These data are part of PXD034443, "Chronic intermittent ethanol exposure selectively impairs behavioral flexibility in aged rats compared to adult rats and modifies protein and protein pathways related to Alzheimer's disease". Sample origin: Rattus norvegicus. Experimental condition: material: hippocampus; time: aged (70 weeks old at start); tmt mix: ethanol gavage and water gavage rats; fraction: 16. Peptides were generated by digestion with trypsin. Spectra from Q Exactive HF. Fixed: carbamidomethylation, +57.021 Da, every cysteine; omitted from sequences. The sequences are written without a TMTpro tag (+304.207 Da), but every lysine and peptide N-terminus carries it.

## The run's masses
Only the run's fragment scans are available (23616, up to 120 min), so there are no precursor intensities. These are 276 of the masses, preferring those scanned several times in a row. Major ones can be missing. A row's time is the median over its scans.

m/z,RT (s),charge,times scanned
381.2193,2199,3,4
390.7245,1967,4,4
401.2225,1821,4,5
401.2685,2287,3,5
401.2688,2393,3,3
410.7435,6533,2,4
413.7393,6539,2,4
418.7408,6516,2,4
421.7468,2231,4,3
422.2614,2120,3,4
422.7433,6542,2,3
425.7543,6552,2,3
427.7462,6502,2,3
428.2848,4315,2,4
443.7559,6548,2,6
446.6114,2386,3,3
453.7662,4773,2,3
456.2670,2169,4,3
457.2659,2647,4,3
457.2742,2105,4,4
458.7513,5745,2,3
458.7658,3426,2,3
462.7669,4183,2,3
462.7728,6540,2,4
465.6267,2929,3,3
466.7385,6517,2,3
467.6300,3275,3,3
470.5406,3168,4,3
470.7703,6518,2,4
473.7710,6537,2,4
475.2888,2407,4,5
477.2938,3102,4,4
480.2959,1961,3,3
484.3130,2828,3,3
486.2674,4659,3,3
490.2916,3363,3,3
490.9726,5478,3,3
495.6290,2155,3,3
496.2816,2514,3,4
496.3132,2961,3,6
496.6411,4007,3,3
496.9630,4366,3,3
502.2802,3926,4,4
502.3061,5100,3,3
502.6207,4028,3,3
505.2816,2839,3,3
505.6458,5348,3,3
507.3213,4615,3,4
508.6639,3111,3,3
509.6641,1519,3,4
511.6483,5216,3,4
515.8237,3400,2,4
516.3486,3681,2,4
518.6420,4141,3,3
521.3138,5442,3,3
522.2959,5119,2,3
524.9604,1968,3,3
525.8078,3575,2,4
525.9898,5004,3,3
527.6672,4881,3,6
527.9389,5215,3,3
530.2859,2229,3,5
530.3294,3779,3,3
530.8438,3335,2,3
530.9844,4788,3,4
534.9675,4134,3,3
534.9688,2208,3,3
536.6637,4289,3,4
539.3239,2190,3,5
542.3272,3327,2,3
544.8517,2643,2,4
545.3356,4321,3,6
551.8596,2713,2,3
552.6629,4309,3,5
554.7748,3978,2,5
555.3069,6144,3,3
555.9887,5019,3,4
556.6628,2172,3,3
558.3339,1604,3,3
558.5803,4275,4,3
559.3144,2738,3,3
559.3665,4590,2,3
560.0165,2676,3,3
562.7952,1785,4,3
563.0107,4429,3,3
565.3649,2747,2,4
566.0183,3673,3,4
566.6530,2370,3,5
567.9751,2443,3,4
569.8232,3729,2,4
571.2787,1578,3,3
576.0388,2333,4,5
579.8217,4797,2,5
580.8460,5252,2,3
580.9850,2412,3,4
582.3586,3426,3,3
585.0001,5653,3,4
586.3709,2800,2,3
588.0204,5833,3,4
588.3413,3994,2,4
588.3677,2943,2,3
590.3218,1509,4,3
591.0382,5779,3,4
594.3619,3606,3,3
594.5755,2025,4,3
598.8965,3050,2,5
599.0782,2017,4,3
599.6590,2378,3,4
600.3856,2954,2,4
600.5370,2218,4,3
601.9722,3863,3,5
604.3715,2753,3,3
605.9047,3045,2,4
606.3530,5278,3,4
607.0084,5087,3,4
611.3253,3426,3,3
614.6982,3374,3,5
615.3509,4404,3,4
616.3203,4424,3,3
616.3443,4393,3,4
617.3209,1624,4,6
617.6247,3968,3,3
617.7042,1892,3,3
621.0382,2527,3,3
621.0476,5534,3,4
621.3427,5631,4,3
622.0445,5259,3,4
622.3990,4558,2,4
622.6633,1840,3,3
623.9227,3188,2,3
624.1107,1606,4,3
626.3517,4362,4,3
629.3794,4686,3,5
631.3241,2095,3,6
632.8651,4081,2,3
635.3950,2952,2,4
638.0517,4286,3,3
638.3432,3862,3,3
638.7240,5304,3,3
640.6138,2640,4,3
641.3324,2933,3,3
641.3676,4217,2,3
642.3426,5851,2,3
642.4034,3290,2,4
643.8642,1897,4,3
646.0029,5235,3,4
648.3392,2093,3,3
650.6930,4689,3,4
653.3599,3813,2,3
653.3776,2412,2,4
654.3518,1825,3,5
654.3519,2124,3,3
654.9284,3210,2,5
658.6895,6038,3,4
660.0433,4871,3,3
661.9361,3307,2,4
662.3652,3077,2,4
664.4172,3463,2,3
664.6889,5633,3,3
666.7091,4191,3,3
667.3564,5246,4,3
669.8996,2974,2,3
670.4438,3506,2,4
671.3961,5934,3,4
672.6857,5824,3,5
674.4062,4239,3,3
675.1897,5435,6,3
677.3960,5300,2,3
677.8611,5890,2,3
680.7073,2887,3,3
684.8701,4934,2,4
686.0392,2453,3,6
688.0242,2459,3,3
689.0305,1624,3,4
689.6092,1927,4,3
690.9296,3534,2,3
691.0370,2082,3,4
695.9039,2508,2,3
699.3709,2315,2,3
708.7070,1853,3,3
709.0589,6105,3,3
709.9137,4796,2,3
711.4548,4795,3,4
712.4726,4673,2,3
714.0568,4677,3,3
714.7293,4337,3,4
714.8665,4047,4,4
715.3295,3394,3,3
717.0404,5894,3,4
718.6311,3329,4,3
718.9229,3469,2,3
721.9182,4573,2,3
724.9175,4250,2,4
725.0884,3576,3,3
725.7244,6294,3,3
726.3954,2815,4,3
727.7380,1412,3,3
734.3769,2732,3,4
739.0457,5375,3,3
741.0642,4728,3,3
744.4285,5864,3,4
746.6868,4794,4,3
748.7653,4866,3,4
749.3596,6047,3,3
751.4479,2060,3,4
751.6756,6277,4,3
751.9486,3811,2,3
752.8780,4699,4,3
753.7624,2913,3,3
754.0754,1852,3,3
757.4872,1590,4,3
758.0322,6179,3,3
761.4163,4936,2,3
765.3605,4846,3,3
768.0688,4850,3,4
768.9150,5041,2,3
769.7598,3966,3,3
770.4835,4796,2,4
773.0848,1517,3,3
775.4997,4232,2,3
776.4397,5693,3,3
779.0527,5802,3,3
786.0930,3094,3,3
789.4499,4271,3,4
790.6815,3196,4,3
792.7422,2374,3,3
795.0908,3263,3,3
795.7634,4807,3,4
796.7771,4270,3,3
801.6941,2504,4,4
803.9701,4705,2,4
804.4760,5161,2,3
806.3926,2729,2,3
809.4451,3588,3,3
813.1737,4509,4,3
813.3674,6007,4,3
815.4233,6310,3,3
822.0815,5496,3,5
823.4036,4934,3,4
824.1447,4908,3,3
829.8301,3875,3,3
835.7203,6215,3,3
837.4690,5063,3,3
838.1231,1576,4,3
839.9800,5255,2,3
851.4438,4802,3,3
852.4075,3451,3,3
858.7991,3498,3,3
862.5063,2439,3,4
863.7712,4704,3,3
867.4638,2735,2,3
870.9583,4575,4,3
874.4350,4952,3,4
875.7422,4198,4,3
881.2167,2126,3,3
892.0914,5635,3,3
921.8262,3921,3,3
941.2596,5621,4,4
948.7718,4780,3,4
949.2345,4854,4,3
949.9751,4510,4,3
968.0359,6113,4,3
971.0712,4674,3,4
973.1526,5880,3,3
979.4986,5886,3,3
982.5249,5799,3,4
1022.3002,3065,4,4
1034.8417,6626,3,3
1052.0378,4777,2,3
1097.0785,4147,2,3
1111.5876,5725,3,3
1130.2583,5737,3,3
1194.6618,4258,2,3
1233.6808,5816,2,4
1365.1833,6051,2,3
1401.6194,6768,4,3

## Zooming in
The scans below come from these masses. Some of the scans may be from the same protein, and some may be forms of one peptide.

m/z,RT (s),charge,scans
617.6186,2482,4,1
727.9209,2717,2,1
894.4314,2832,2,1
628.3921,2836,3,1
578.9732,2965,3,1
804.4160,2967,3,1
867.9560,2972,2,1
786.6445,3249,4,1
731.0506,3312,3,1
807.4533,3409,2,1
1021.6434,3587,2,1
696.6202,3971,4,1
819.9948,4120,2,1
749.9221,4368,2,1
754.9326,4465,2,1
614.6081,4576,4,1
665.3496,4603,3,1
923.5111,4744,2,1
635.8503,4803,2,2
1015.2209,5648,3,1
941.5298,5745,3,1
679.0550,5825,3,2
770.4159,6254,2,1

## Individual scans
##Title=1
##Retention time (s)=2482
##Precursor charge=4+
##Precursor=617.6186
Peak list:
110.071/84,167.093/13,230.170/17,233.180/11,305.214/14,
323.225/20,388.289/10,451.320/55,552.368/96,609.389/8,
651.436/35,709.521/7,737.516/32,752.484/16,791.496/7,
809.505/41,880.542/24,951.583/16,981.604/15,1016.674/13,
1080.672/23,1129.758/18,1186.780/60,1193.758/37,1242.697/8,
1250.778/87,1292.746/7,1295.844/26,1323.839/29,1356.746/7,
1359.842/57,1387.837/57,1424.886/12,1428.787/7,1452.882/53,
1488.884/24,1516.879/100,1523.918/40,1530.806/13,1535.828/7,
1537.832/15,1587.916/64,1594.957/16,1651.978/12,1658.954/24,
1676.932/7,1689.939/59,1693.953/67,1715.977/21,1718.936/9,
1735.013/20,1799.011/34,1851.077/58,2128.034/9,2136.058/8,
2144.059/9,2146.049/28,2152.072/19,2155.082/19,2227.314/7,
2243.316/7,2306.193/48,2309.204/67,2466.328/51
What each peak is: 451.320 = y1 +K | 552.368 = y2 +T | 651.436 = y3 +V | 752.484 = y4 +T | 809.505 = y5 +G | 880.542 = y6 +A | 951.583 = y7 +A | 737.516 = b1 +K | 981.604 = b3 +PM[Oxidation] | 1080.672 = b4 +V | 1193.758 = b5 +L | 1250.778 = b6 +G | 1387.837 = b7 +H | 1516.879 = b8 +E | 1587.916 = b9 +A | 1658.954 = b10 +A | 1715.977 = b11 +G | 791.496 = y5-H2O | 1016.674 = b4-CH4SO | 1129.758 = b5-CH4SO | 1186.780 = b6-CH4SO | 1323.839 = b7-CH4SO | 1452.882 = b8-CH4SO | 1523.918 = b9-CH4SO | 1594.957 = b10-CH4SO | 1651.978 = b11-CH4SO | 1799.011 = b12-H2O | 709.521 = a1 | 1359.842 = a7 | 1488.884 = a8 | 110.071 = H immonium | 305.214 = intact tag
Best match: KPM[Oxidation]VLGHEAAGTVTK
Probability: 0.99
From: Sorbitol dehydrogenase (Sord, P27867)

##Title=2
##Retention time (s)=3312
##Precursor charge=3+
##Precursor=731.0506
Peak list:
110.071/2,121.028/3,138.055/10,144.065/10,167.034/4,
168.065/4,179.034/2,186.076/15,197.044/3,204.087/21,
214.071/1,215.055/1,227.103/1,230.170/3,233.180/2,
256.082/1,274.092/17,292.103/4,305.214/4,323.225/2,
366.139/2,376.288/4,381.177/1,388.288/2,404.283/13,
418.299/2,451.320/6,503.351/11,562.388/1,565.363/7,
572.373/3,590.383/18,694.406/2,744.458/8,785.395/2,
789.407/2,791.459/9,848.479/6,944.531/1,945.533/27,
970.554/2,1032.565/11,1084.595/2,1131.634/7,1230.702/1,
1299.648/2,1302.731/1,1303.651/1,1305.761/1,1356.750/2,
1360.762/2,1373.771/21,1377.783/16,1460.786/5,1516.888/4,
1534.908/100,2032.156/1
What each peak is: 451.320 = y1 +K | 565.363 = y2 +N | 694.406 = y3 +E | 791.459 = y4 +P | 848.479 = y5 +G | 945.533 = y6 +P | 1032.565 = y7 +S | 1131.634 = y8 +V | 404.283 = b1 +V | 503.351 = b2 +V | 590.383 = b3 +S | 744.458 = b5 +PG | 970.554 = b7 +PE | 1084.595 = b8 +N | 572.373 = b3-H2O | 376.288 = a1 | 562.388 = a3 | 138.055 = ox HexNAc fragment | 144.065 = ox HexNAc fragment | 168.065 = ox HexNAc-2H2O | 186.076 = ox HexNAc-H2O | 204.087 = ox HexNAc | 274.092 = ox NeuAc-H2O | 292.103 = ox NeuAc | 366.139 = ox HexHexNAc | 1534.908 = Y0 | 227.103 = internal PE | 381.177 = internal PGPE | 305.214 = intact tag
Best match: VVS[Glycan:O-HexNAc1Hex1NeuAc1]PGPENK
Probability: 0.90
From: Shisa family member 6 (Shisa6, A0A8I6AEE6)

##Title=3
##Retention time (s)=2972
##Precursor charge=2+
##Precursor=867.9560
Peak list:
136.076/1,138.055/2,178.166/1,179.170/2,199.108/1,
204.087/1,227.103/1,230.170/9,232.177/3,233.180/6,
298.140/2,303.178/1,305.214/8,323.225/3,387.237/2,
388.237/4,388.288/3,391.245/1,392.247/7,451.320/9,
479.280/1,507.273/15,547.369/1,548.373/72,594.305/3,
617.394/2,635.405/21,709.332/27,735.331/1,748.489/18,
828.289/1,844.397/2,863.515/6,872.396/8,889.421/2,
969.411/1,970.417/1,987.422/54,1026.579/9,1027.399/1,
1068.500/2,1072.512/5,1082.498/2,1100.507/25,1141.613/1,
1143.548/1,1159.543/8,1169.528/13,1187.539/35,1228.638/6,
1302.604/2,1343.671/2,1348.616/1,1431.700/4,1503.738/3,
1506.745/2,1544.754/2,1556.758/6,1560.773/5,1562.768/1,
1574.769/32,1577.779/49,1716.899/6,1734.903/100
What each peak is: 451.320 = y1 +K | 548.373 = y2 +P | 635.405 = y3 +S | 748.489 = y4 +L | 863.515 = y5 +D | 1026.579 = y6 +Y | 1141.613 = y7 +D | 1228.638 = y8 +S | 1343.671 = y9 +D | 392.247 = b1 +S | 507.273 = b2 +D | 594.305 = b3 +S | 709.332 = b4 +D | 872.396 = b5 +Y | 987.422 = b6 +D | 1100.507 = b7 +L | 1187.539 = b8 +S | 617.394 = y3-H2O | 969.411 = b6-H2O | 1082.498 = b7-H2O | 1169.528 = b8-H2O | 479.280 = a2 | 844.397 = a5 | 1072.512 = a7 | 1159.543 = a8 | 1734.903 = parent | 136.076 = Y immonium | 305.214 = intact tag | 970.417 = b6-H2O M+1
Best match: SDSDYDLSPK
Probability: 0.99
From: 3',5'-cyclic-AMP phosphodiesterase 4D (Pde4d, P14270) (or a close relative)

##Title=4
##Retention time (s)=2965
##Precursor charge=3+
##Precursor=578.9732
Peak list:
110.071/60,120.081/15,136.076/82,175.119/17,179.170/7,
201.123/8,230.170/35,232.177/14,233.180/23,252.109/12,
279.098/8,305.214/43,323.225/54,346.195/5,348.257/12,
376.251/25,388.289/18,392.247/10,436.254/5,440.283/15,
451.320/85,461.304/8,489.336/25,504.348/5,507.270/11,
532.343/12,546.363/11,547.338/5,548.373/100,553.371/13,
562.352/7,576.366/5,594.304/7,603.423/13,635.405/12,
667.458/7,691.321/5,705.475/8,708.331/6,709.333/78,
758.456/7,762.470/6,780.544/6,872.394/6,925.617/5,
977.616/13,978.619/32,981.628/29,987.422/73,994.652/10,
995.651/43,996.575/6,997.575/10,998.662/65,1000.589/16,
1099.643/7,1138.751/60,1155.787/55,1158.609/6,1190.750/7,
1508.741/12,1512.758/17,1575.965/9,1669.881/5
The same neutral mass as scan 3, in a different charge state and at about the same time. The peaks in common include scan 3's b2, b3, b4, b5, b6, y1, y2 and y3.
What each peak is: 451.320 = y1 +K | 548.373 = y2 +P | 635.405 = y3 +S | 392.247 = b1 +S | 507.270 = b2 +D | 594.304 = b3 +S | 709.333 = b4 +D | 872.394 = b5 +Y | 987.422 = b6 +D | 691.321 = b4-H2O | 136.076 = Y immonium | 305.214 = intact tag
Best match: SDSDYDLSPK
Probability: 0.99
From: 3',5'-cyclic-AMP phosphodiesterase 4D (Pde4d, P14270) (or a close relative)

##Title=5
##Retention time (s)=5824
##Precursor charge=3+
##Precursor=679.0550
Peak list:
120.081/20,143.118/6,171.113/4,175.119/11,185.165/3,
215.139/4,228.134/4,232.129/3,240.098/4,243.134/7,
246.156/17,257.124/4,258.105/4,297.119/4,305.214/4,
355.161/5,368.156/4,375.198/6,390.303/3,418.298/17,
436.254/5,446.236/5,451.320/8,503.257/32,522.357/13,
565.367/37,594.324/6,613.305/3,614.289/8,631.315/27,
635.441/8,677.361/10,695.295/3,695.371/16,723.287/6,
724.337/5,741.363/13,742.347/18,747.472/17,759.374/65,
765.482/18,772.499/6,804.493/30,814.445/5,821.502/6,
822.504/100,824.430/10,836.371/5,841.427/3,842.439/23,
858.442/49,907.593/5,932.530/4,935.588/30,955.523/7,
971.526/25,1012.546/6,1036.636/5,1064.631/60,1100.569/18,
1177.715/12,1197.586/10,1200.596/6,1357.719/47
What each peak is: 175.119 = y1 +R | 246.156 = y2 +A | 375.198 = y3 +E | 446.236 = y4 +A | 503.257 = y5 +G | 631.315 = y6 +Q | 759.374 = y7 +Q | 858.442 = y8 +V | 971.526 = y9 +L | 1100.569 = y10 +E | 418.298 = b1 +L | 565.367 = b2 +F | 765.482 = b4 +LS | 822.504 = b5 +G | 935.588 = b6 +L | 1064.631 = b7 +E | 1177.715 = b8 +L | 613.305 = y6-H2O | 614.289 = y6-NH3 | 741.363 = y7-H2O | 742.347 = y7-NH3 | 747.472 = b4-H2O | 804.493 = b5-H2O | 390.303 = a1 | 907.593 = a6 | 1036.636 = a7 | 143.118 = internal GL-CO | 171.113 = internal GL | 215.139 = internal LE-CO | 228.134 = internal VQ | 243.134 = internal LE | 257.124 = internal QQ | 120.081 = F immonium | 305.214 = intact tag
Best match: LFLSGLELVQQGAEAR
Probability: 0.99
From: non-specific serine/threonine protein kinase (Tp53rka, A6JXF6)

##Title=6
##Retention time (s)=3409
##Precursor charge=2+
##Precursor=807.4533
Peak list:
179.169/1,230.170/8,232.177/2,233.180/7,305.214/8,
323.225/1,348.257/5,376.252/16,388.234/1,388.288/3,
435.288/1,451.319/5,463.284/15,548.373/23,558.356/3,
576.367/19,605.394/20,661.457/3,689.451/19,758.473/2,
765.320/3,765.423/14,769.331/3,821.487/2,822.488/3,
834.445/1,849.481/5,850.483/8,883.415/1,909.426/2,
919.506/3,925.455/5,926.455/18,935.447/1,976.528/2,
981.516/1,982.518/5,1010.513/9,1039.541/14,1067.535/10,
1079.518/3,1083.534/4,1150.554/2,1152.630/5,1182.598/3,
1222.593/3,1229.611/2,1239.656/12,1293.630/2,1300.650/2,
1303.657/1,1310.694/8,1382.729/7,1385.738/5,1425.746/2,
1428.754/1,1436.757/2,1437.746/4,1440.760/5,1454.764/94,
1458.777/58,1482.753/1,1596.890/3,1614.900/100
What each peak is: 451.319 = y1 +K | 548.373 = y2 +P | 605.394 = y3 +G | 765.423 = y4 +C | 925.455 = y5 +C | 376.252 = b1 +A | 463.284 = b2 +S | 576.367 = b3 +L | 689.451 = b4 +L | 849.481 = b5 +C | 558.356 = b3-H2O | 348.257 = a1 | 435.288 = a2 | 661.457 = a4 | 821.487 = a5 | 305.214 = intact tag
Best match: ASLLCCGPK
Probability: 0.99
From: Ribonuclease K (Rnasek, D3ZIM6)

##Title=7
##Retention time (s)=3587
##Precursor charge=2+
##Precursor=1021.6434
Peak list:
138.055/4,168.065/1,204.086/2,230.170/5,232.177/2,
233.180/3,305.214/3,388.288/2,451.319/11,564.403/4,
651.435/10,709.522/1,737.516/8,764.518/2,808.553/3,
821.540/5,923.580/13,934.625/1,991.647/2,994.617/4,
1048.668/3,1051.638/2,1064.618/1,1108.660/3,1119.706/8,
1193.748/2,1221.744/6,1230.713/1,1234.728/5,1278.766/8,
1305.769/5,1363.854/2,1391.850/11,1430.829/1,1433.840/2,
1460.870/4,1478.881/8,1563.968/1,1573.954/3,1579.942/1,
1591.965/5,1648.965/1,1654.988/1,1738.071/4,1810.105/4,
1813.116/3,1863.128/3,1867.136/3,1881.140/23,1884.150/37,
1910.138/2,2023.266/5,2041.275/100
What each peak is: 451.319 = y1 +K | 564.403 = y2 +I | 651.435 = y3 +S | 764.518 = y4 +I | 821.540 = y5 +G | 934.625 = y6 +L | 991.647 = y7 +G | 1048.668 = y8 +G | 1119.706 = y9 +A | 1234.728 = y10 +D | 1305.769 = y11 +A | 737.516 = b1 +K | 808.553 = b2 +A | 923.580 = b3 +D | 994.617 = b4 +A | 1051.638 = b5 +G | 1108.660 = b6 +G | 1221.744 = b7 +L | 1278.766 = b8 +G | 1391.850 = b9 +I | 1478.881 = b10 +S | 1591.965 = b11 +I | 1460.870 = b10-H2O | 1573.954 = b11-H2O | 709.522 = a1 | 1193.748 = a7 | 1363.854 = a9 | 1563.968 = a11 | 305.214 = intact tag
Best match: KADAGGLGISIK
Probability: 0.99
From: Alpha-1-syntrophin (Snta1, A0A8J8Y1B9)

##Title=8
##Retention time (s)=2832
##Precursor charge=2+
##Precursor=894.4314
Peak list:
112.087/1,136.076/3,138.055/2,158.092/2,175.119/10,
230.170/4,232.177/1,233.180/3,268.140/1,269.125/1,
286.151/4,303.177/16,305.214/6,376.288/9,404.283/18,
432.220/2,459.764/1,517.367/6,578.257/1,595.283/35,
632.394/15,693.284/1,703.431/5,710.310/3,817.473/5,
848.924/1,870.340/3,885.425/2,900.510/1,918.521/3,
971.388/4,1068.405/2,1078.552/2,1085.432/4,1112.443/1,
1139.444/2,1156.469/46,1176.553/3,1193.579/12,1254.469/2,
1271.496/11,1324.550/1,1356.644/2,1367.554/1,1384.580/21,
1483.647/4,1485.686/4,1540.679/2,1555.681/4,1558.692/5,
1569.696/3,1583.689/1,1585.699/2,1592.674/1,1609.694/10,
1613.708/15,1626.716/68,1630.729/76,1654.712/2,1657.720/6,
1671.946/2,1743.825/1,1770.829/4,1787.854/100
What each peak is: 175.119 = y1 +R | 303.177 = y2 +Q | 432.220 = y3 +E | 595.283 = y4 +Y | 710.310 = y5 +D | 870.340 = y6 +C | 971.388 = y7 +T | 1085.432 = y8 +N | 1156.469 = y9 +A | 1271.496 = y10 +D | 1384.580 = y11 +L | 404.283 = b1 +V | 517.367 = b2 +L | 632.394 = b3 +D | 703.431 = b4 +A | 817.473 = b5 +N | 918.521 = b6 +T | 1078.552 = b7 +C | 1193.579 = b8 +D | 1356.644 = b9 +Y | 1485.686 = b10 +E | 158.092 = y1-NH3 | 286.151 = y2-NH3 | 578.257 = y4-NH3 | 693.284 = y5-NH3 | 1068.405 = y8-NH3 | 1139.444 = y9-NH3 | 1254.469 = y10-NH3 | 1367.554 = y11-NH3 | 900.510 = b6-H2O | 1176.553 = b8-NH3 | 376.288 = a1 | 885.425 = parent-H2O++ | 1787.854 = parent | 112.087 = R-NH3 immonium | 136.076 = Y immonium | 305.214 = intact tag
Best match: VLDANTCDYEQR
Probability: 0.99
From: Serine/threonine-protein kinase MARK1 (Mark1, O08678) (or a close relative)

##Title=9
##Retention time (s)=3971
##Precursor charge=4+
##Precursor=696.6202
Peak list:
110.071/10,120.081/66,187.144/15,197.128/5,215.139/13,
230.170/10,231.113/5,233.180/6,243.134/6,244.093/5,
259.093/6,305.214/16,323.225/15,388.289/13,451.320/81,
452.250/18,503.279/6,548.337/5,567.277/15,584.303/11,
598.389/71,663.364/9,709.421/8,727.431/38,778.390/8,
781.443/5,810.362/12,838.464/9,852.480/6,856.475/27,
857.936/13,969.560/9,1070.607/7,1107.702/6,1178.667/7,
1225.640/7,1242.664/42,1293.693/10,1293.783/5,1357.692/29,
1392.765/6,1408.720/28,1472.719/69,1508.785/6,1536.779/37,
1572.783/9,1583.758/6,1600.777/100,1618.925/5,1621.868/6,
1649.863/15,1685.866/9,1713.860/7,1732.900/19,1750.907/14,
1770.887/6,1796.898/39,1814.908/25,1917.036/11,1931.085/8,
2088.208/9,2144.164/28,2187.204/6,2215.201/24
What each peak is: 451.320 = y1 +K | 598.389 = y2 +F | 727.431 = y3 +E | 856.475 = y4 +E | 969.560 = y5 +L | 1070.607 = y6 +T | 452.250 = b1 +M[Oxidation] | 567.277 = b2 +D | 810.362 = b4 +QD | 1242.664 = b5 +K | 1357.692 = b6 +D | 1472.719 = b7 +D | 1600.777 = b8 +Q | 1713.860 = b9 +I | 1814.908 = b10 +T | 709.421 = y3-H2O | 838.464 = y4-H2O | 503.279 = b2-CH4SO | 1178.667 = b5-CH4SO | 1225.640 = b5-NH3 | 1293.693 = b6-CH4SO | 1408.720 = b7-CH4SO | 1536.779 = b8-CH4SO | 1583.758 = b8-NH3 | 1649.863 = b9-CH4SO | 1750.907 = b10-CH4SO | 1796.898 = b10-H2O | 1572.783 = a8 | 1685.866 = a9 | 187.144 = internal IT-CO | 197.128 = internal IT-H2O | 215.139 = internal IT | 243.134 = internal LE | 244.093 = internal DQ | 259.093 = internal EE | 548.337 = internal DK | 663.364 = internal DKD | 778.390 = internal DKDD | 120.081 = F immonium | 305.214 = intact tag
Best match: M[Oxidation]DQDKDDQITLEEFK
Probability: 0.99
From: Hippocalcin-like protein 4 (Hpcal4, P35332)

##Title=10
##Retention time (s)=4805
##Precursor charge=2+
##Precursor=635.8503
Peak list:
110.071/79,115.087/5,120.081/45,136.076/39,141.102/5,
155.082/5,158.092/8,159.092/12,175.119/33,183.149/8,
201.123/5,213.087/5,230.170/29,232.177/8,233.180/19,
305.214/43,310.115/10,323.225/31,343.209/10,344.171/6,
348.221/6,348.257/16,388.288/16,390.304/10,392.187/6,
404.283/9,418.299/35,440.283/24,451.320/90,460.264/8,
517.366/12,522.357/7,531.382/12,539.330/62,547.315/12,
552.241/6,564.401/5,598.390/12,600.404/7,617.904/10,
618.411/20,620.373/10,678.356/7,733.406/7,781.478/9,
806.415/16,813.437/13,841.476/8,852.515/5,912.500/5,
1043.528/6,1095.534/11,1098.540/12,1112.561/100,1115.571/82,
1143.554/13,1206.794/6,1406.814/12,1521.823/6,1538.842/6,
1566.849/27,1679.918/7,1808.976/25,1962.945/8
What each peak is: -
Best match: no reliable match

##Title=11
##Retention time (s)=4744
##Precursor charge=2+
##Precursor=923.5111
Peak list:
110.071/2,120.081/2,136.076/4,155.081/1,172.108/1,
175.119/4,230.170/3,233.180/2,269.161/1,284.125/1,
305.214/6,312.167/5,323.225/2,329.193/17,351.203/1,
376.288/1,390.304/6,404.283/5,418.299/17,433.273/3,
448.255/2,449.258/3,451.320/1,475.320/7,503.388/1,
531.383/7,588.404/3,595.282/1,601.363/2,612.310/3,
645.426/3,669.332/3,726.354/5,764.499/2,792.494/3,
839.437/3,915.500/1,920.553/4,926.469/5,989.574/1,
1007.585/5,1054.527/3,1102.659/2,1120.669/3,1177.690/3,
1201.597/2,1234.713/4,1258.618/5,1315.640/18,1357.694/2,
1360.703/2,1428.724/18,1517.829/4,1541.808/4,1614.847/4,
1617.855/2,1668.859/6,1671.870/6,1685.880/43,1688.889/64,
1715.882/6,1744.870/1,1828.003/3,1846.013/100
What each peak is: 175.119 = y1 +R | 329.193 = y3 +PG | 612.310 = y6 +PGE | 669.332 = y7 +G | 726.354 = y8 +G | 839.437 = y9 +L | 926.469 = y10 +S | 1054.527 = y11 +Q | 1201.597 = y12 +F | 1258.618 = y13 +G | 1315.640 = y14 +G | 1428.724 = y15 +L | 418.299 = b1 +L | 531.383 = b2 +L | 588.404 = b3 +G | 645.426 = b4 +G | 792.494 = b5 +F | 920.553 = b6 +Q | 1007.585 = b7 +S | 1120.669 = b8 +L | 1177.690 = b9 +G | 1234.713 = b10 +G | 1517.829 = b13 +PGE | 312.167 = y3-NH3 | 595.282 = y6-NH3 | 989.574 = b7-H2O | 1102.659 = b8-H2O | 390.304 = a1 | 503.388 = a2 | 764.499 = a5 | 1846.013 = parent | 284.125 = internal PGE | 120.081 = F immonium | 305.214 = intact tag
Best match: LLGGFQSLGGPGEPGR
Probability: 0.99
From: Ankyrin repeat domain-containing protein 34A (Ankrd34a, Q5BJT1)

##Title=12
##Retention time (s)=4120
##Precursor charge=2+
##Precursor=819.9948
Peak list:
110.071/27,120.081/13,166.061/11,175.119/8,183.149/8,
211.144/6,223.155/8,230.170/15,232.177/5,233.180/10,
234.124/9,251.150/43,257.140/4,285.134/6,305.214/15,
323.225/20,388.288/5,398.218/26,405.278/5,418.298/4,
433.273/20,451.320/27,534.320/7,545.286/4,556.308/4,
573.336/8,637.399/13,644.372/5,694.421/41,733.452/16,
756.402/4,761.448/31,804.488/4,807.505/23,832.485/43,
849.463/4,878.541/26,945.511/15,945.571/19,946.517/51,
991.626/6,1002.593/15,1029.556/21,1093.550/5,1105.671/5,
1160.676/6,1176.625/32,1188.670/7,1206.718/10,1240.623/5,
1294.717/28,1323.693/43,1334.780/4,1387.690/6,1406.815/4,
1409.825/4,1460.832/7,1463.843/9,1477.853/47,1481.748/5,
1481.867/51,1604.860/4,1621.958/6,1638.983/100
What each peak is: 451.320 = y1 +K | 637.399 = y2 +W | 694.421 = y3 +G | 807.505 = y4 +L | 878.541 = y5 +A | 991.626 = y6 +I | 1105.671 = y7 +N | 1206.718 = y8 +T | 433.273 = b1 +Q | 534.320 = b2 +T | 761.448 = b4 +NI | 832.485 = b5 +A | 945.571 = b6 +L | 1002.593 = b7 +G | 1188.670 = b8 +W | 405.278 = a1 | 733.452 = a4 | 804.488 = a5 | 1160.676 = a8 | 1638.983 = parent | 305.214 = intact tag
Best match: QTNIALGWK
Probability: 0.99
From: tRNA methyltransferase 10 homolog C (Trmt10c, Q5U2R4)

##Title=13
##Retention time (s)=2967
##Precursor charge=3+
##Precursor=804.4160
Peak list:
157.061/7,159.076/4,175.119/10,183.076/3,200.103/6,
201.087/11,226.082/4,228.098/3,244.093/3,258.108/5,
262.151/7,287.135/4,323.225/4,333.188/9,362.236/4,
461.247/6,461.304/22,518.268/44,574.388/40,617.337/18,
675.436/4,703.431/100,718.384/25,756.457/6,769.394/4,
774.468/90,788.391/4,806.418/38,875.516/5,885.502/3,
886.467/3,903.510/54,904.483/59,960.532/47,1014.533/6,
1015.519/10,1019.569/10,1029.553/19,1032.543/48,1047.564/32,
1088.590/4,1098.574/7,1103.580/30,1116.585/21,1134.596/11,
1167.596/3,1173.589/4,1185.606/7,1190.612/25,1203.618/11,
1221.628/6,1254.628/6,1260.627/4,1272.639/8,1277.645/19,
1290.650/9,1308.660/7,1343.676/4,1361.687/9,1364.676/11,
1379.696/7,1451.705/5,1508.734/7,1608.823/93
What each peak is: 175.119 = y1 +R | 262.151 = y2 +S | 333.188 = y3 +A | 461.247 = y4 +Q | 518.268 = y5 +G | 617.337 = y6 +V | 718.384 = y7 +T | 904.483 = y9 +VS | 1032.543 = y10 +Q | 1103.580 = y11 +A | 1190.612 = y12 +S | 1277.645 = y13 +S | 1364.676 = y14 +S | 1451.705 = y15 +S | 1508.734 = y16 +G | 362.236 = b1 +G | 461.304 = b2 +V | 574.388 = b3 +L | 703.431 = b4 +E | 774.468 = b5 +A | 903.510 = b6 +E | 960.532 = b7 +G | 1047.564 = b8 +S | 1134.596 = b9 +S | 1221.628 = b10 +S | 1308.660 = b11 +S | 1379.696 = b12 +A | 788.391 = y8-NH3 | 886.467 = y9-H2O | 1014.533 = y10-H2O | 1015.519 = y10-NH3 | 1173.589 = y12-NH3 | 1260.627 = y13-NH3 | 756.457 = b5-H2O | 885.502 = b6-H2O | 1029.553 = b8-H2O | 1116.585 = b9-H2O | 1203.618 = b10-H2O | 1290.650 = b11-H2O | 1361.687 = b12-H2O | 675.436 = a4 | 875.516 = a6 | 1019.569 = a8 | 159.076 = internal SA | 183.076 = internal EA-H2O | 200.103 = internal AQ | 201.087 = internal EA | 258.108 = internal AEG | 287.135 = internal SAQ
Best match: GVLEAEGSSSSAQVSTVGQASR
Probability: 0.99
From: Trinucleotide repeat containing adaptor 6B (Tnrc6b, A0A0G2K6R0)

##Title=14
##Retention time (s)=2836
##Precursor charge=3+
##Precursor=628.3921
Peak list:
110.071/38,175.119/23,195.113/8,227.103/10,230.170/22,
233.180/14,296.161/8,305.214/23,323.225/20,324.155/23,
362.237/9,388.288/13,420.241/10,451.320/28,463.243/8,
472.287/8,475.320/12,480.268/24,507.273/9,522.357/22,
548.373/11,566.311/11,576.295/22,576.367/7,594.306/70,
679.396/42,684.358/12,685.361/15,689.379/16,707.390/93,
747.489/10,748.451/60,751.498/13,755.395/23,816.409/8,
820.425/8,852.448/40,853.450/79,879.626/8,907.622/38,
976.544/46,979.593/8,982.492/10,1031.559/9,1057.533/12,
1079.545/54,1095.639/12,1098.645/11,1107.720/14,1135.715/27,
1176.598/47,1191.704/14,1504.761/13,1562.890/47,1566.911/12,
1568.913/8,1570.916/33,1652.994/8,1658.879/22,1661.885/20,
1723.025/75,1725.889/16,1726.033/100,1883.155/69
What each peak is: 451.320 = y1 +K | 522.357 = y2 +A | 748.451 = y4 +PE | 976.544 = y6 +PM | 362.237 = b1 +G | 475.320 = b2 +L | 907.622 = b3 +K | 1135.715 = b5 +PM | 480.268 = y6-NH3++ | 879.626 = a3 | 1107.720 = a5 | 1883.155 = parent | 305.214 = intact tag
Best match: GLKPMPEAK
Probability: 0.99
From: Paternally-expressed gene 3 protein (Peg3, A0A8I5Y6D0)

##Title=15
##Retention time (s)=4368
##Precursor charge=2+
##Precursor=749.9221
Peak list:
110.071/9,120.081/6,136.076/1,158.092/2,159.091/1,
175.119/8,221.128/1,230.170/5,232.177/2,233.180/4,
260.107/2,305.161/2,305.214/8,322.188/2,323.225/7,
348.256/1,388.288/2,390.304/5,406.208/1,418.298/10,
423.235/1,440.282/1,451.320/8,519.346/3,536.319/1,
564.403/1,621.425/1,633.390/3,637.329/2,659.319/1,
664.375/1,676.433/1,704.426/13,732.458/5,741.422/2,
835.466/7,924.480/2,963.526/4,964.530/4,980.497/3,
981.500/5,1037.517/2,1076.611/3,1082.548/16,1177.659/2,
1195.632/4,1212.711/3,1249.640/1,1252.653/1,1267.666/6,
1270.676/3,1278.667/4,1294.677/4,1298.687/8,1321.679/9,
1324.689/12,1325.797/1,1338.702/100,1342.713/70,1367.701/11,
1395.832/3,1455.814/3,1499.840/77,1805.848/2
What each peak is: 175.119 = y1 +R | 322.188 = y2 +F | 423.235 = y3 +T | 536.319 = y4 +L | 664.375 = y5 +Q | 980.497 = y9 | 418.298 = b1 +L | 519.346 = b2 +T | 633.390 = b4 +GG | 704.426 = b5 +A | 835.466 = b6 +M | 963.526 = b7 +Q | 1076.611 = b8 +L | 1177.659 = b9 +T | 158.092 = y1-NH3 | 305.161 = y2-NH3 | 406.208 = y3-NH3 | 390.304 = a1 | 676.433 = a5 | 120.081 = F immonium | 305.214 = intact tag | 964.530 = b7 M+1
Best match: LTGGAMQLTFR
Probability: 0.99
From: Bridge-like lipid transfer protein family member 3A (Bltp3a, A0A8I5ZTR4)

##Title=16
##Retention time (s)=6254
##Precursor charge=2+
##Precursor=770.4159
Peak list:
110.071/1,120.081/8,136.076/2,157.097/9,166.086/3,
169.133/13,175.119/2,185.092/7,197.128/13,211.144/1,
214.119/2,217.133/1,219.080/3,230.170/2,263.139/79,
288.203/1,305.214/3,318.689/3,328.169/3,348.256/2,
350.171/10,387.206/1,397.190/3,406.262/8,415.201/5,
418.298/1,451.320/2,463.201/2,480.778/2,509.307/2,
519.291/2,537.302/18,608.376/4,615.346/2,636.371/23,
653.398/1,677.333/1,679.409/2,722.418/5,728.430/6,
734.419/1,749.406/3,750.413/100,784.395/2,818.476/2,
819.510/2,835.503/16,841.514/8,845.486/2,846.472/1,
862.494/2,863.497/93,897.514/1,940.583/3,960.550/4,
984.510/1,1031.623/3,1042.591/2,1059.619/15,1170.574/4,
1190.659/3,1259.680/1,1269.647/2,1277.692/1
What each peak is: 166.086 = y1 +F | 263.139 = y2 +P | 350.171 = y3 +S | 677.333 = y6 +PVM | 406.262 = b1 +T | 537.302 = b2 +M | 636.371 = b3 +V | 750.413 = b4 +N | 863.497 = b5 +L | 960.550 = b6 +P | 1059.619 = b7 +V | 1190.659 = b8 +M | 1277.692 = b9 +S | 463.201 = y4-H2O | 519.291 = b2-H2O | 845.486 = b5-H2O | 846.472 = b5-NH3 | 1042.591 = b7-NH3 | 1259.680 = b9-H2O | 509.307 = a2 | 608.376 = a3 | 722.418 = a4 | 835.503 = a5 | 1031.623 = a7 | 157.097 = internal SP-CO | 169.133 = internal PV-CO | 185.092 = internal SP | 197.128 = internal PV | 211.144 = internal LP | 214.119 = internal VN | 219.080 = internal MS | 328.169 = internal PVM | 415.201 = internal PVMS | 120.081 = F immonium | 305.214 = intact tag
Best match: TMVNLPVMSPF
Probability: 0.99
From: Inositol-trisphosphate 3-kinase A (Itpka, P17105)

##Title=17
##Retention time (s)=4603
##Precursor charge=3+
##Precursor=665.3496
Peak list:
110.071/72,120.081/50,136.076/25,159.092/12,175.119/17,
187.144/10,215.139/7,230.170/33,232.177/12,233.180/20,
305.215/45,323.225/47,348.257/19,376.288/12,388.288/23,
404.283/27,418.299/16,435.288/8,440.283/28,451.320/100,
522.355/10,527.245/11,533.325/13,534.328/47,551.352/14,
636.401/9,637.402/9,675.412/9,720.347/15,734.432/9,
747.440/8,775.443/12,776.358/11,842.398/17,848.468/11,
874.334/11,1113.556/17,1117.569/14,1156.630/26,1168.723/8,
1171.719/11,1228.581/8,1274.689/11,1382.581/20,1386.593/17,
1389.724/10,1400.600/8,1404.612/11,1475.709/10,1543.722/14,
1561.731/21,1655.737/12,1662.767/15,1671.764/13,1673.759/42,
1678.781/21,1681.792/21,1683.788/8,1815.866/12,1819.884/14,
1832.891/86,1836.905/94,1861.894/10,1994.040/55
What each peak is: -
Best match: no peptide assigned

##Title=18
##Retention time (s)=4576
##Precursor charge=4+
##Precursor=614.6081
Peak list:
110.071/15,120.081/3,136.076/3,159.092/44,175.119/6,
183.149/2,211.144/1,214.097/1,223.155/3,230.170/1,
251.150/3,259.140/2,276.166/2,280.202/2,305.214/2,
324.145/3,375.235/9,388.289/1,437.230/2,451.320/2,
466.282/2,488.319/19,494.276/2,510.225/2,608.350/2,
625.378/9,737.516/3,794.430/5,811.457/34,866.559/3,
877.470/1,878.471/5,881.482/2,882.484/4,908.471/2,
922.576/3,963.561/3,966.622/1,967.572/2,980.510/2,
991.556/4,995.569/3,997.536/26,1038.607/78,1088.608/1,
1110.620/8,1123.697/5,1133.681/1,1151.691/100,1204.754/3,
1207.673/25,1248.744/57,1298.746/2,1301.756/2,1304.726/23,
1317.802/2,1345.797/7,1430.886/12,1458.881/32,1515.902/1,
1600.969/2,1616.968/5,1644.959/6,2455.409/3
What each peak is: 175.119 = y1 +R | 276.166 = y2 +T | 375.235 = y3 +V | 488.319 = y4 +I | 625.378 = y5 +H | 811.457 = y6 +W | 997.536 = y7 +W | 1110.620 = y8 +L | 1207.673 = y9 +P | 1304.726 = y10 +P | 737.516 = b1 +K | 866.559 = b2 +E | 1038.607 = b4 +GD | 1151.691 = b5 +L | 1248.744 = b6 +P | 1345.797 = b7 +P | 1458.881 = b8 +L | 1644.959 = b9 +W | 259.140 = y2-NH3 | 608.350 = y5-NH3 | 794.430 = y6-NH3 | 980.510 = y7-NH3 | 1133.681 = b5-H2O | 1123.697 = a5 | 1317.802 = a7 | 1430.886 = a8 | 1616.968 = a9 | 2455.409 = parent | 183.149 = internal LP-CO | 211.144 = internal LP | 223.155 = internal HI-CO | 251.150 = internal HI | 324.145 = internal WH | 437.230 = internal WHI | 494.276 = internal PPLW | 510.225 = internal WWH | 110.071 = H immonium | 159.092 = W immonium | 305.214 = intact tag
Best match: KEGDLPPLWWHIVTR
Probability: 0.99
From: NADH dehydrogenase [ubiquinone] 1 beta subcomplex subunit 9 (Ndufb9, B5DER0)

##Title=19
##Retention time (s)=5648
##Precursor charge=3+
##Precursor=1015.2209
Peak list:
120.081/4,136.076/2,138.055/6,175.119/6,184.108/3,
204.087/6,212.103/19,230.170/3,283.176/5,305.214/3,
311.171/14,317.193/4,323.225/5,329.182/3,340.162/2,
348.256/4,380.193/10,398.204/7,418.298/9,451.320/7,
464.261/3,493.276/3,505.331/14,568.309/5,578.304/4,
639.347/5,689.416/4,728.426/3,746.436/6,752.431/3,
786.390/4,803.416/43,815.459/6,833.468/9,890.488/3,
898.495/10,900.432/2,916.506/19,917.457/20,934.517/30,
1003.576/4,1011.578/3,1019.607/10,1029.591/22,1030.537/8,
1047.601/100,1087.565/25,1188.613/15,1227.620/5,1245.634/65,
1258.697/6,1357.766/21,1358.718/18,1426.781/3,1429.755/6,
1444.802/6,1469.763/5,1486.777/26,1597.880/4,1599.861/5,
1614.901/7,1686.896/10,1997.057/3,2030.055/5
What each peak is: 175.119 = y1 +R | 317.193 = y3 +AA | 464.261 = y4 +F | 578.304 = y5 +N | 803.416 = y7 +PQ | 917.457 = y8 +N | 1030.537 = y9 +L | 1087.565 = y10 +G | 1188.613 = y11 +T | 1245.634 = y12 +G | 1358.718 = y13 +I | 1429.755 = y14 +A | 1486.777 = y15 +G | 1599.861 = y16 +L | 1686.896 = y17 +S | 1997.057 = y20 +PNV | 418.298 = b1 +L | 505.331 = b2 +S | 689.416 = b4 +PS | 746.436 = b5 +G | 833.468 = b6 +S | 934.517 = b7 +T | 1047.601 = b8 +L | 1258.697 = b10 +PN | 1357.766 = b11 +V | 1444.802 = b12 +S | 1614.901 = b14 +LG | 786.390 = y7-NH3 | 900.432 = y8-NH3 | 1227.620 = y12-H2O | 1469.763 = y15-NH3 | 728.426 = b5-H2O | 815.459 = b6-H2O | 916.506 = b7-H2O | 1029.591 = b8-H2O | 1426.781 = b12-H2O | 1597.880 = b14-NH3 | 1019.607 = a8 | 184.108 = internal PN-CO | 212.103 = internal PN | 311.171 = internal PNV | 329.182 = internal SLGA | 340.162 = internal NPQ | 398.204 = internal PNVS | 568.309 = internal PNVSLG | 120.081 = F immonium | 305.214 = intact tag
Best match: LSPSGSTLPNVSLGAIGTGLNPQNFAAR
Probability: 0.99
From: Trinucleotide repeat containing adaptor 6B (Tnrc6b, A0A0G2K6R0)

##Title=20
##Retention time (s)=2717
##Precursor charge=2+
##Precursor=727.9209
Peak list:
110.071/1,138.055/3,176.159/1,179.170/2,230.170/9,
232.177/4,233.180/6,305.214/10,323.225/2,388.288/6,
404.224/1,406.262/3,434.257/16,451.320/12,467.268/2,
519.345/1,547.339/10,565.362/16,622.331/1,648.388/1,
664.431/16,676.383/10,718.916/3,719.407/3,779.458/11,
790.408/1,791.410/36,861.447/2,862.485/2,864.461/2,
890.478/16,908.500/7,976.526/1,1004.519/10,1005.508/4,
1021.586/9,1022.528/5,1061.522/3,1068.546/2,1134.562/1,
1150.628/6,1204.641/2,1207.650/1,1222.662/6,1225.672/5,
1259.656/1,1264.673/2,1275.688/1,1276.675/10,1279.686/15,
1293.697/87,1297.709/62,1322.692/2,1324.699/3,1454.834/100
What each peak is: 451.320 = y1 +K | 565.362 = y2 +N | 664.431 = y3 +V | 779.458 = y4 +D | 908.500 = y5 +E | 1021.586 = y6 +L | 434.257 = b1 +E | 547.339 = b2 +L | 676.383 = b3 +E | 791.410 = b4 +D | 890.478 = b5 +V | 1004.519 = b6 +N | 406.262 = a1 | 519.345 = a2 | 648.388 = a3 | 862.485 = a5 | 976.526 = a6 | 718.916 = parent-H2O++ | 719.407 = parent-NH3++ | 1454.834 = parent | 305.214 = intact tag
Best match: ELEDVNK
Probability: 0.99
From: 3',5'-cyclic-AMP phosphodiesterase 4D (Pde4d, P14270)

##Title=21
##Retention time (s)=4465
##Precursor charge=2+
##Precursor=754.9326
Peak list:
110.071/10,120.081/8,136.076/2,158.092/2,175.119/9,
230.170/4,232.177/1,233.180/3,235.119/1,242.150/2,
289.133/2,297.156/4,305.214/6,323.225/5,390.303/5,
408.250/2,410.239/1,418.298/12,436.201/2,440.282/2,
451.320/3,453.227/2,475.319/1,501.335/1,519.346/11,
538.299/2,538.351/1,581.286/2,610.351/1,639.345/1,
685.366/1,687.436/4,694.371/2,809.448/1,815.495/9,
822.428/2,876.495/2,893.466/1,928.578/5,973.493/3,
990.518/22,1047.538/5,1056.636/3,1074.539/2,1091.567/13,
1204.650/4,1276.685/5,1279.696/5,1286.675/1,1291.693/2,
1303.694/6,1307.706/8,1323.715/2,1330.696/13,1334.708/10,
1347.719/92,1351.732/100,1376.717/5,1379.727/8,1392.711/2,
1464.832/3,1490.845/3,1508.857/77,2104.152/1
What each peak is: 175.119 = y1 +R | 453.227 = y3 +FM | 581.286 = y4 +Q | 694.371 = y5 +L | 822.428 = y6 +Q | 893.466 = y7 +A | 990.518 = y8 +P | 1091.567 = y9 +T | 418.298 = b1 +L | 519.346 = b2 +T | 687.436 = b4 +PA | 815.495 = b5 +Q | 928.578 = b6 +L | 1056.636 = b7 +Q | 158.092 = y1-NH3 | 289.133 = y2-NH3 | 436.201 = y3-NH3 | 973.493 = y8-NH3 | 1074.539 = y9-NH3 | 501.335 = b2-H2O | 390.303 = a1 | 1508.857 = parent | 297.156 = internal PAQ | 410.239 = internal PAQL | 538.299 = internal PAQLQ | 685.366 = internal PAQLQF | 120.081 = F immonium | 305.214 = intact tag
Best match: LTPAQLQFMR
Probability: 0.99
From: Cytochrome c oxidase assembly factor 3 (Coa3, A6HJA1)

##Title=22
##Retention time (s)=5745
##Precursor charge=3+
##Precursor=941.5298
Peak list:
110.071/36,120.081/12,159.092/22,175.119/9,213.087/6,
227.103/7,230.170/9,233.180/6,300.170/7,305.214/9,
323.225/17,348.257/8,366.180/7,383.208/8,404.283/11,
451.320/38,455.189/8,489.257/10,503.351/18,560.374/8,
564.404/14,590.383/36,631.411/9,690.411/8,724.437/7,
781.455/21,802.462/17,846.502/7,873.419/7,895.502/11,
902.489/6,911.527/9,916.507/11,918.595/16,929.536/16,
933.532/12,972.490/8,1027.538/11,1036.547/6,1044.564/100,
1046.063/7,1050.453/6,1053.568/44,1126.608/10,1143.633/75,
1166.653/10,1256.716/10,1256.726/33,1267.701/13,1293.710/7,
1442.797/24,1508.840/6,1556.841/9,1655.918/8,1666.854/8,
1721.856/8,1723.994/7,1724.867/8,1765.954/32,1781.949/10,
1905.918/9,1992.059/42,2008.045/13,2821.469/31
What each peak is: 451.320 = y1 +K | 564.404 = y2 +L | 724.437 = y3 +C | 781.455 = y4 +G | 895.502 = y5 +N | 1053.568 = y7 +GT | 1166.653 = y8 +I | 1267.701 = y9 +T | 404.283 = b1 +V | 503.351 = b2 +V | 590.383 = b3 +S | 802.462 = b5 +PD | 916.507 = b6 +N | 1044.564 = b7 +Q | 1143.633 = b8 +V | 1256.716 = b9 +I | 1442.797 = b10 +W | 1036.547 = y7-NH3 | 1027.538 = b7-NH3 | 1126.608 = b8-NH3 | 213.087 = internal PD | 300.170 = internal IW | 455.189 = internal PDNQ | 159.092 = W immonium | 305.214 = intact tag
Best match: VVSPDNQVIWLTIGTNGCLK
Probability: 0.99
From: Teneurin transmembrane protein 3 (Tenm3, A0ABK0M886)

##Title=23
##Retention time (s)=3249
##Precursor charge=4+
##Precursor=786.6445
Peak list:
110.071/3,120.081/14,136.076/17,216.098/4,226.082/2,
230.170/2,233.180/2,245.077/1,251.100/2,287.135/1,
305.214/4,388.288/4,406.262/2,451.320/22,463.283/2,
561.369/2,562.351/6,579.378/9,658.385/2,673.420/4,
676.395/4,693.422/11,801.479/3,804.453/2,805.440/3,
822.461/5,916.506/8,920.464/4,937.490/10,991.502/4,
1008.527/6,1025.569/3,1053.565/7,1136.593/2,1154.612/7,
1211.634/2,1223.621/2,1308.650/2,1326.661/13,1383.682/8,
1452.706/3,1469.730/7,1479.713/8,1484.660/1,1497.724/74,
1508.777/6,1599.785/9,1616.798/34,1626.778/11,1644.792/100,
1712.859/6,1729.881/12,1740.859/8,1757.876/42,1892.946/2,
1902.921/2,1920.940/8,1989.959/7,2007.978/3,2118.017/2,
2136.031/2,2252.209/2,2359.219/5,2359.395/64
What each peak is: 451.320 = y1 +K | 579.378 = y2 +Q | 693.422 = y3 +N | 822.461 = y4 +E | 937.490 = y5 +D | 1008.527 = y6 +A | 1136.593 = y7 +Q | 1223.621 = y8 +S | 1989.959 = y15 | 406.262 = b1 +T | 463.283 = b2 +G | 673.420 = b4 +PI | 801.479 = b5 +Q | 916.506 = b6 +D | 1053.565 = b7 +H | 1154.612 = b8 +T | 1211.634 = b9 +G | 1326.661 = b10 +D | 1383.682 = b11 +G | 1497.724 = b12 +N | 1644.792 = b13 +F | 1757.876 = b14 +I | 1920.940 = b15 +Y | 2007.978 = b16 +S | 2136.031 = b17 +Q | 561.369 = y2-H2O | 562.351 = y2-NH3 | 676.395 = y3-NH3 | 804.453 = y4-H2O | 805.440 = y4-NH3 | 920.464 = y5-NH3 | 991.502 = y6-NH3 | 1308.650 = b10-H2O | 1479.713 = b12-H2O | 1626.778 = b13-H2O | 1740.859 = b14-NH3 | 1902.921 = b15-H2O | 2118.017 = b17-H2O | 1025.569 = a7 | 1469.730 = a12 | 1616.798 = a13 | 1729.881 = a14 | 1892.946 = a15 | 216.098 = internal SQ | 245.077 = internal DE | 251.100 = internal YS | 287.135 = internal SQA | 110.071 = H immonium | 120.081 = F immonium | 136.076 = Y immonium | 305.214 = intact tag
Best match: TGPIQDHTGDGNFIYSQADENQK
Probability: 0.99
From: Neuropilin-1 (Nrp1, Q9QWJ9)

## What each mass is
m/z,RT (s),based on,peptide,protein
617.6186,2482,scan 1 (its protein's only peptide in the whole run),KPM[Oxidation]VLGHEAAGTVTK,Sord (rests on one peptide)
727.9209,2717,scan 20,ELEDVNK,Pde4d
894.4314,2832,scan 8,VLDANTCDYEQR,Mark1 (or a close relative)
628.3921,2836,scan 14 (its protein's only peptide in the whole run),GLKPMPEAK,Peg3 (rests on one peptide)
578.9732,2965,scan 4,SDSDYDLSPK,Pde4d (or a close relative)
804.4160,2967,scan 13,GVLEAEGSSSSAQVSTVGQASR,Tnrc6b
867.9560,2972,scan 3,SDSDYDLSPK,Pde4d (or a close relative)
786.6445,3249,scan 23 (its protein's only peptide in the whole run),TGPIQDHTGDGNFIYSQADENQK,Nrp1 (rests on one peptide)
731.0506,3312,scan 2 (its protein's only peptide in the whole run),VVS[Glycan:O-HexNAc1Hex1NeuAc1]PGPENK,Shisa6 (rests on one peptide)
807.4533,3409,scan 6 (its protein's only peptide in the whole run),ASLLCCGPK,Rnasek (rests on one peptide)
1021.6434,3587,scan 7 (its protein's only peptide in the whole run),KADAGGLGISIK,Snta1 (rests on one peptide)
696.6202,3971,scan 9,M[Oxidation]DQDKDDQITLEEFK,Hpcal4
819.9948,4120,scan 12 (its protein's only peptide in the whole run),QTNIALGWK,Trmt10c (rests on one peptide)
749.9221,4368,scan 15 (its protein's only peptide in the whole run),LTGGAMQLTFR,Bltp3a (rests on one peptide)
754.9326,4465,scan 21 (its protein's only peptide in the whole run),LTPAQLQFMR,Coa3 (rests on one peptide)
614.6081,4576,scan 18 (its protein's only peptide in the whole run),KEGDLPPLWWHIVTR,Ndufb9 (rests on one peptide)
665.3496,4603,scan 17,unassigned,-
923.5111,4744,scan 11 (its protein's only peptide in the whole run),LLGGFQSLGGPGEPGR,Ankrd34a (rests on one peptide)
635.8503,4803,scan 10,unassigned,-
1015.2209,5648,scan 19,LSPSGSTLPNVSLGAIGTGLNPQNFAAR,Tnrc6b
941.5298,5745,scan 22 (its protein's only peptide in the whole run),VVSPDNQVIWLTIGTNGCLK,Tenm3 (rests on one peptide)
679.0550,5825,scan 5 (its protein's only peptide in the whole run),LFLSGLELVQQGAEAR,Tp53rka (rests on one peptide)
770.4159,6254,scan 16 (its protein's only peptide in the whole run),TMVNLPVMSPF,Itpka (rests on one peptide)

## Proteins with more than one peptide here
- Scans 3, 4 and 20: 2 peptides of 3',5'-cyclic-AMP phosphodiesterase 4D (Pde4d, P14270). These scans cover residues 190-199 and 392-398 of its 803 residues. 1 of the peptides could also come from a close relative.
- Scans 13 and 19: 2 peptides of Trinucleotide repeat containing adaptor 6B (Tnrc6b, A0A0G2K6R0). These scans cover residues 359-380 and 1195-1222 of its 1875 residues.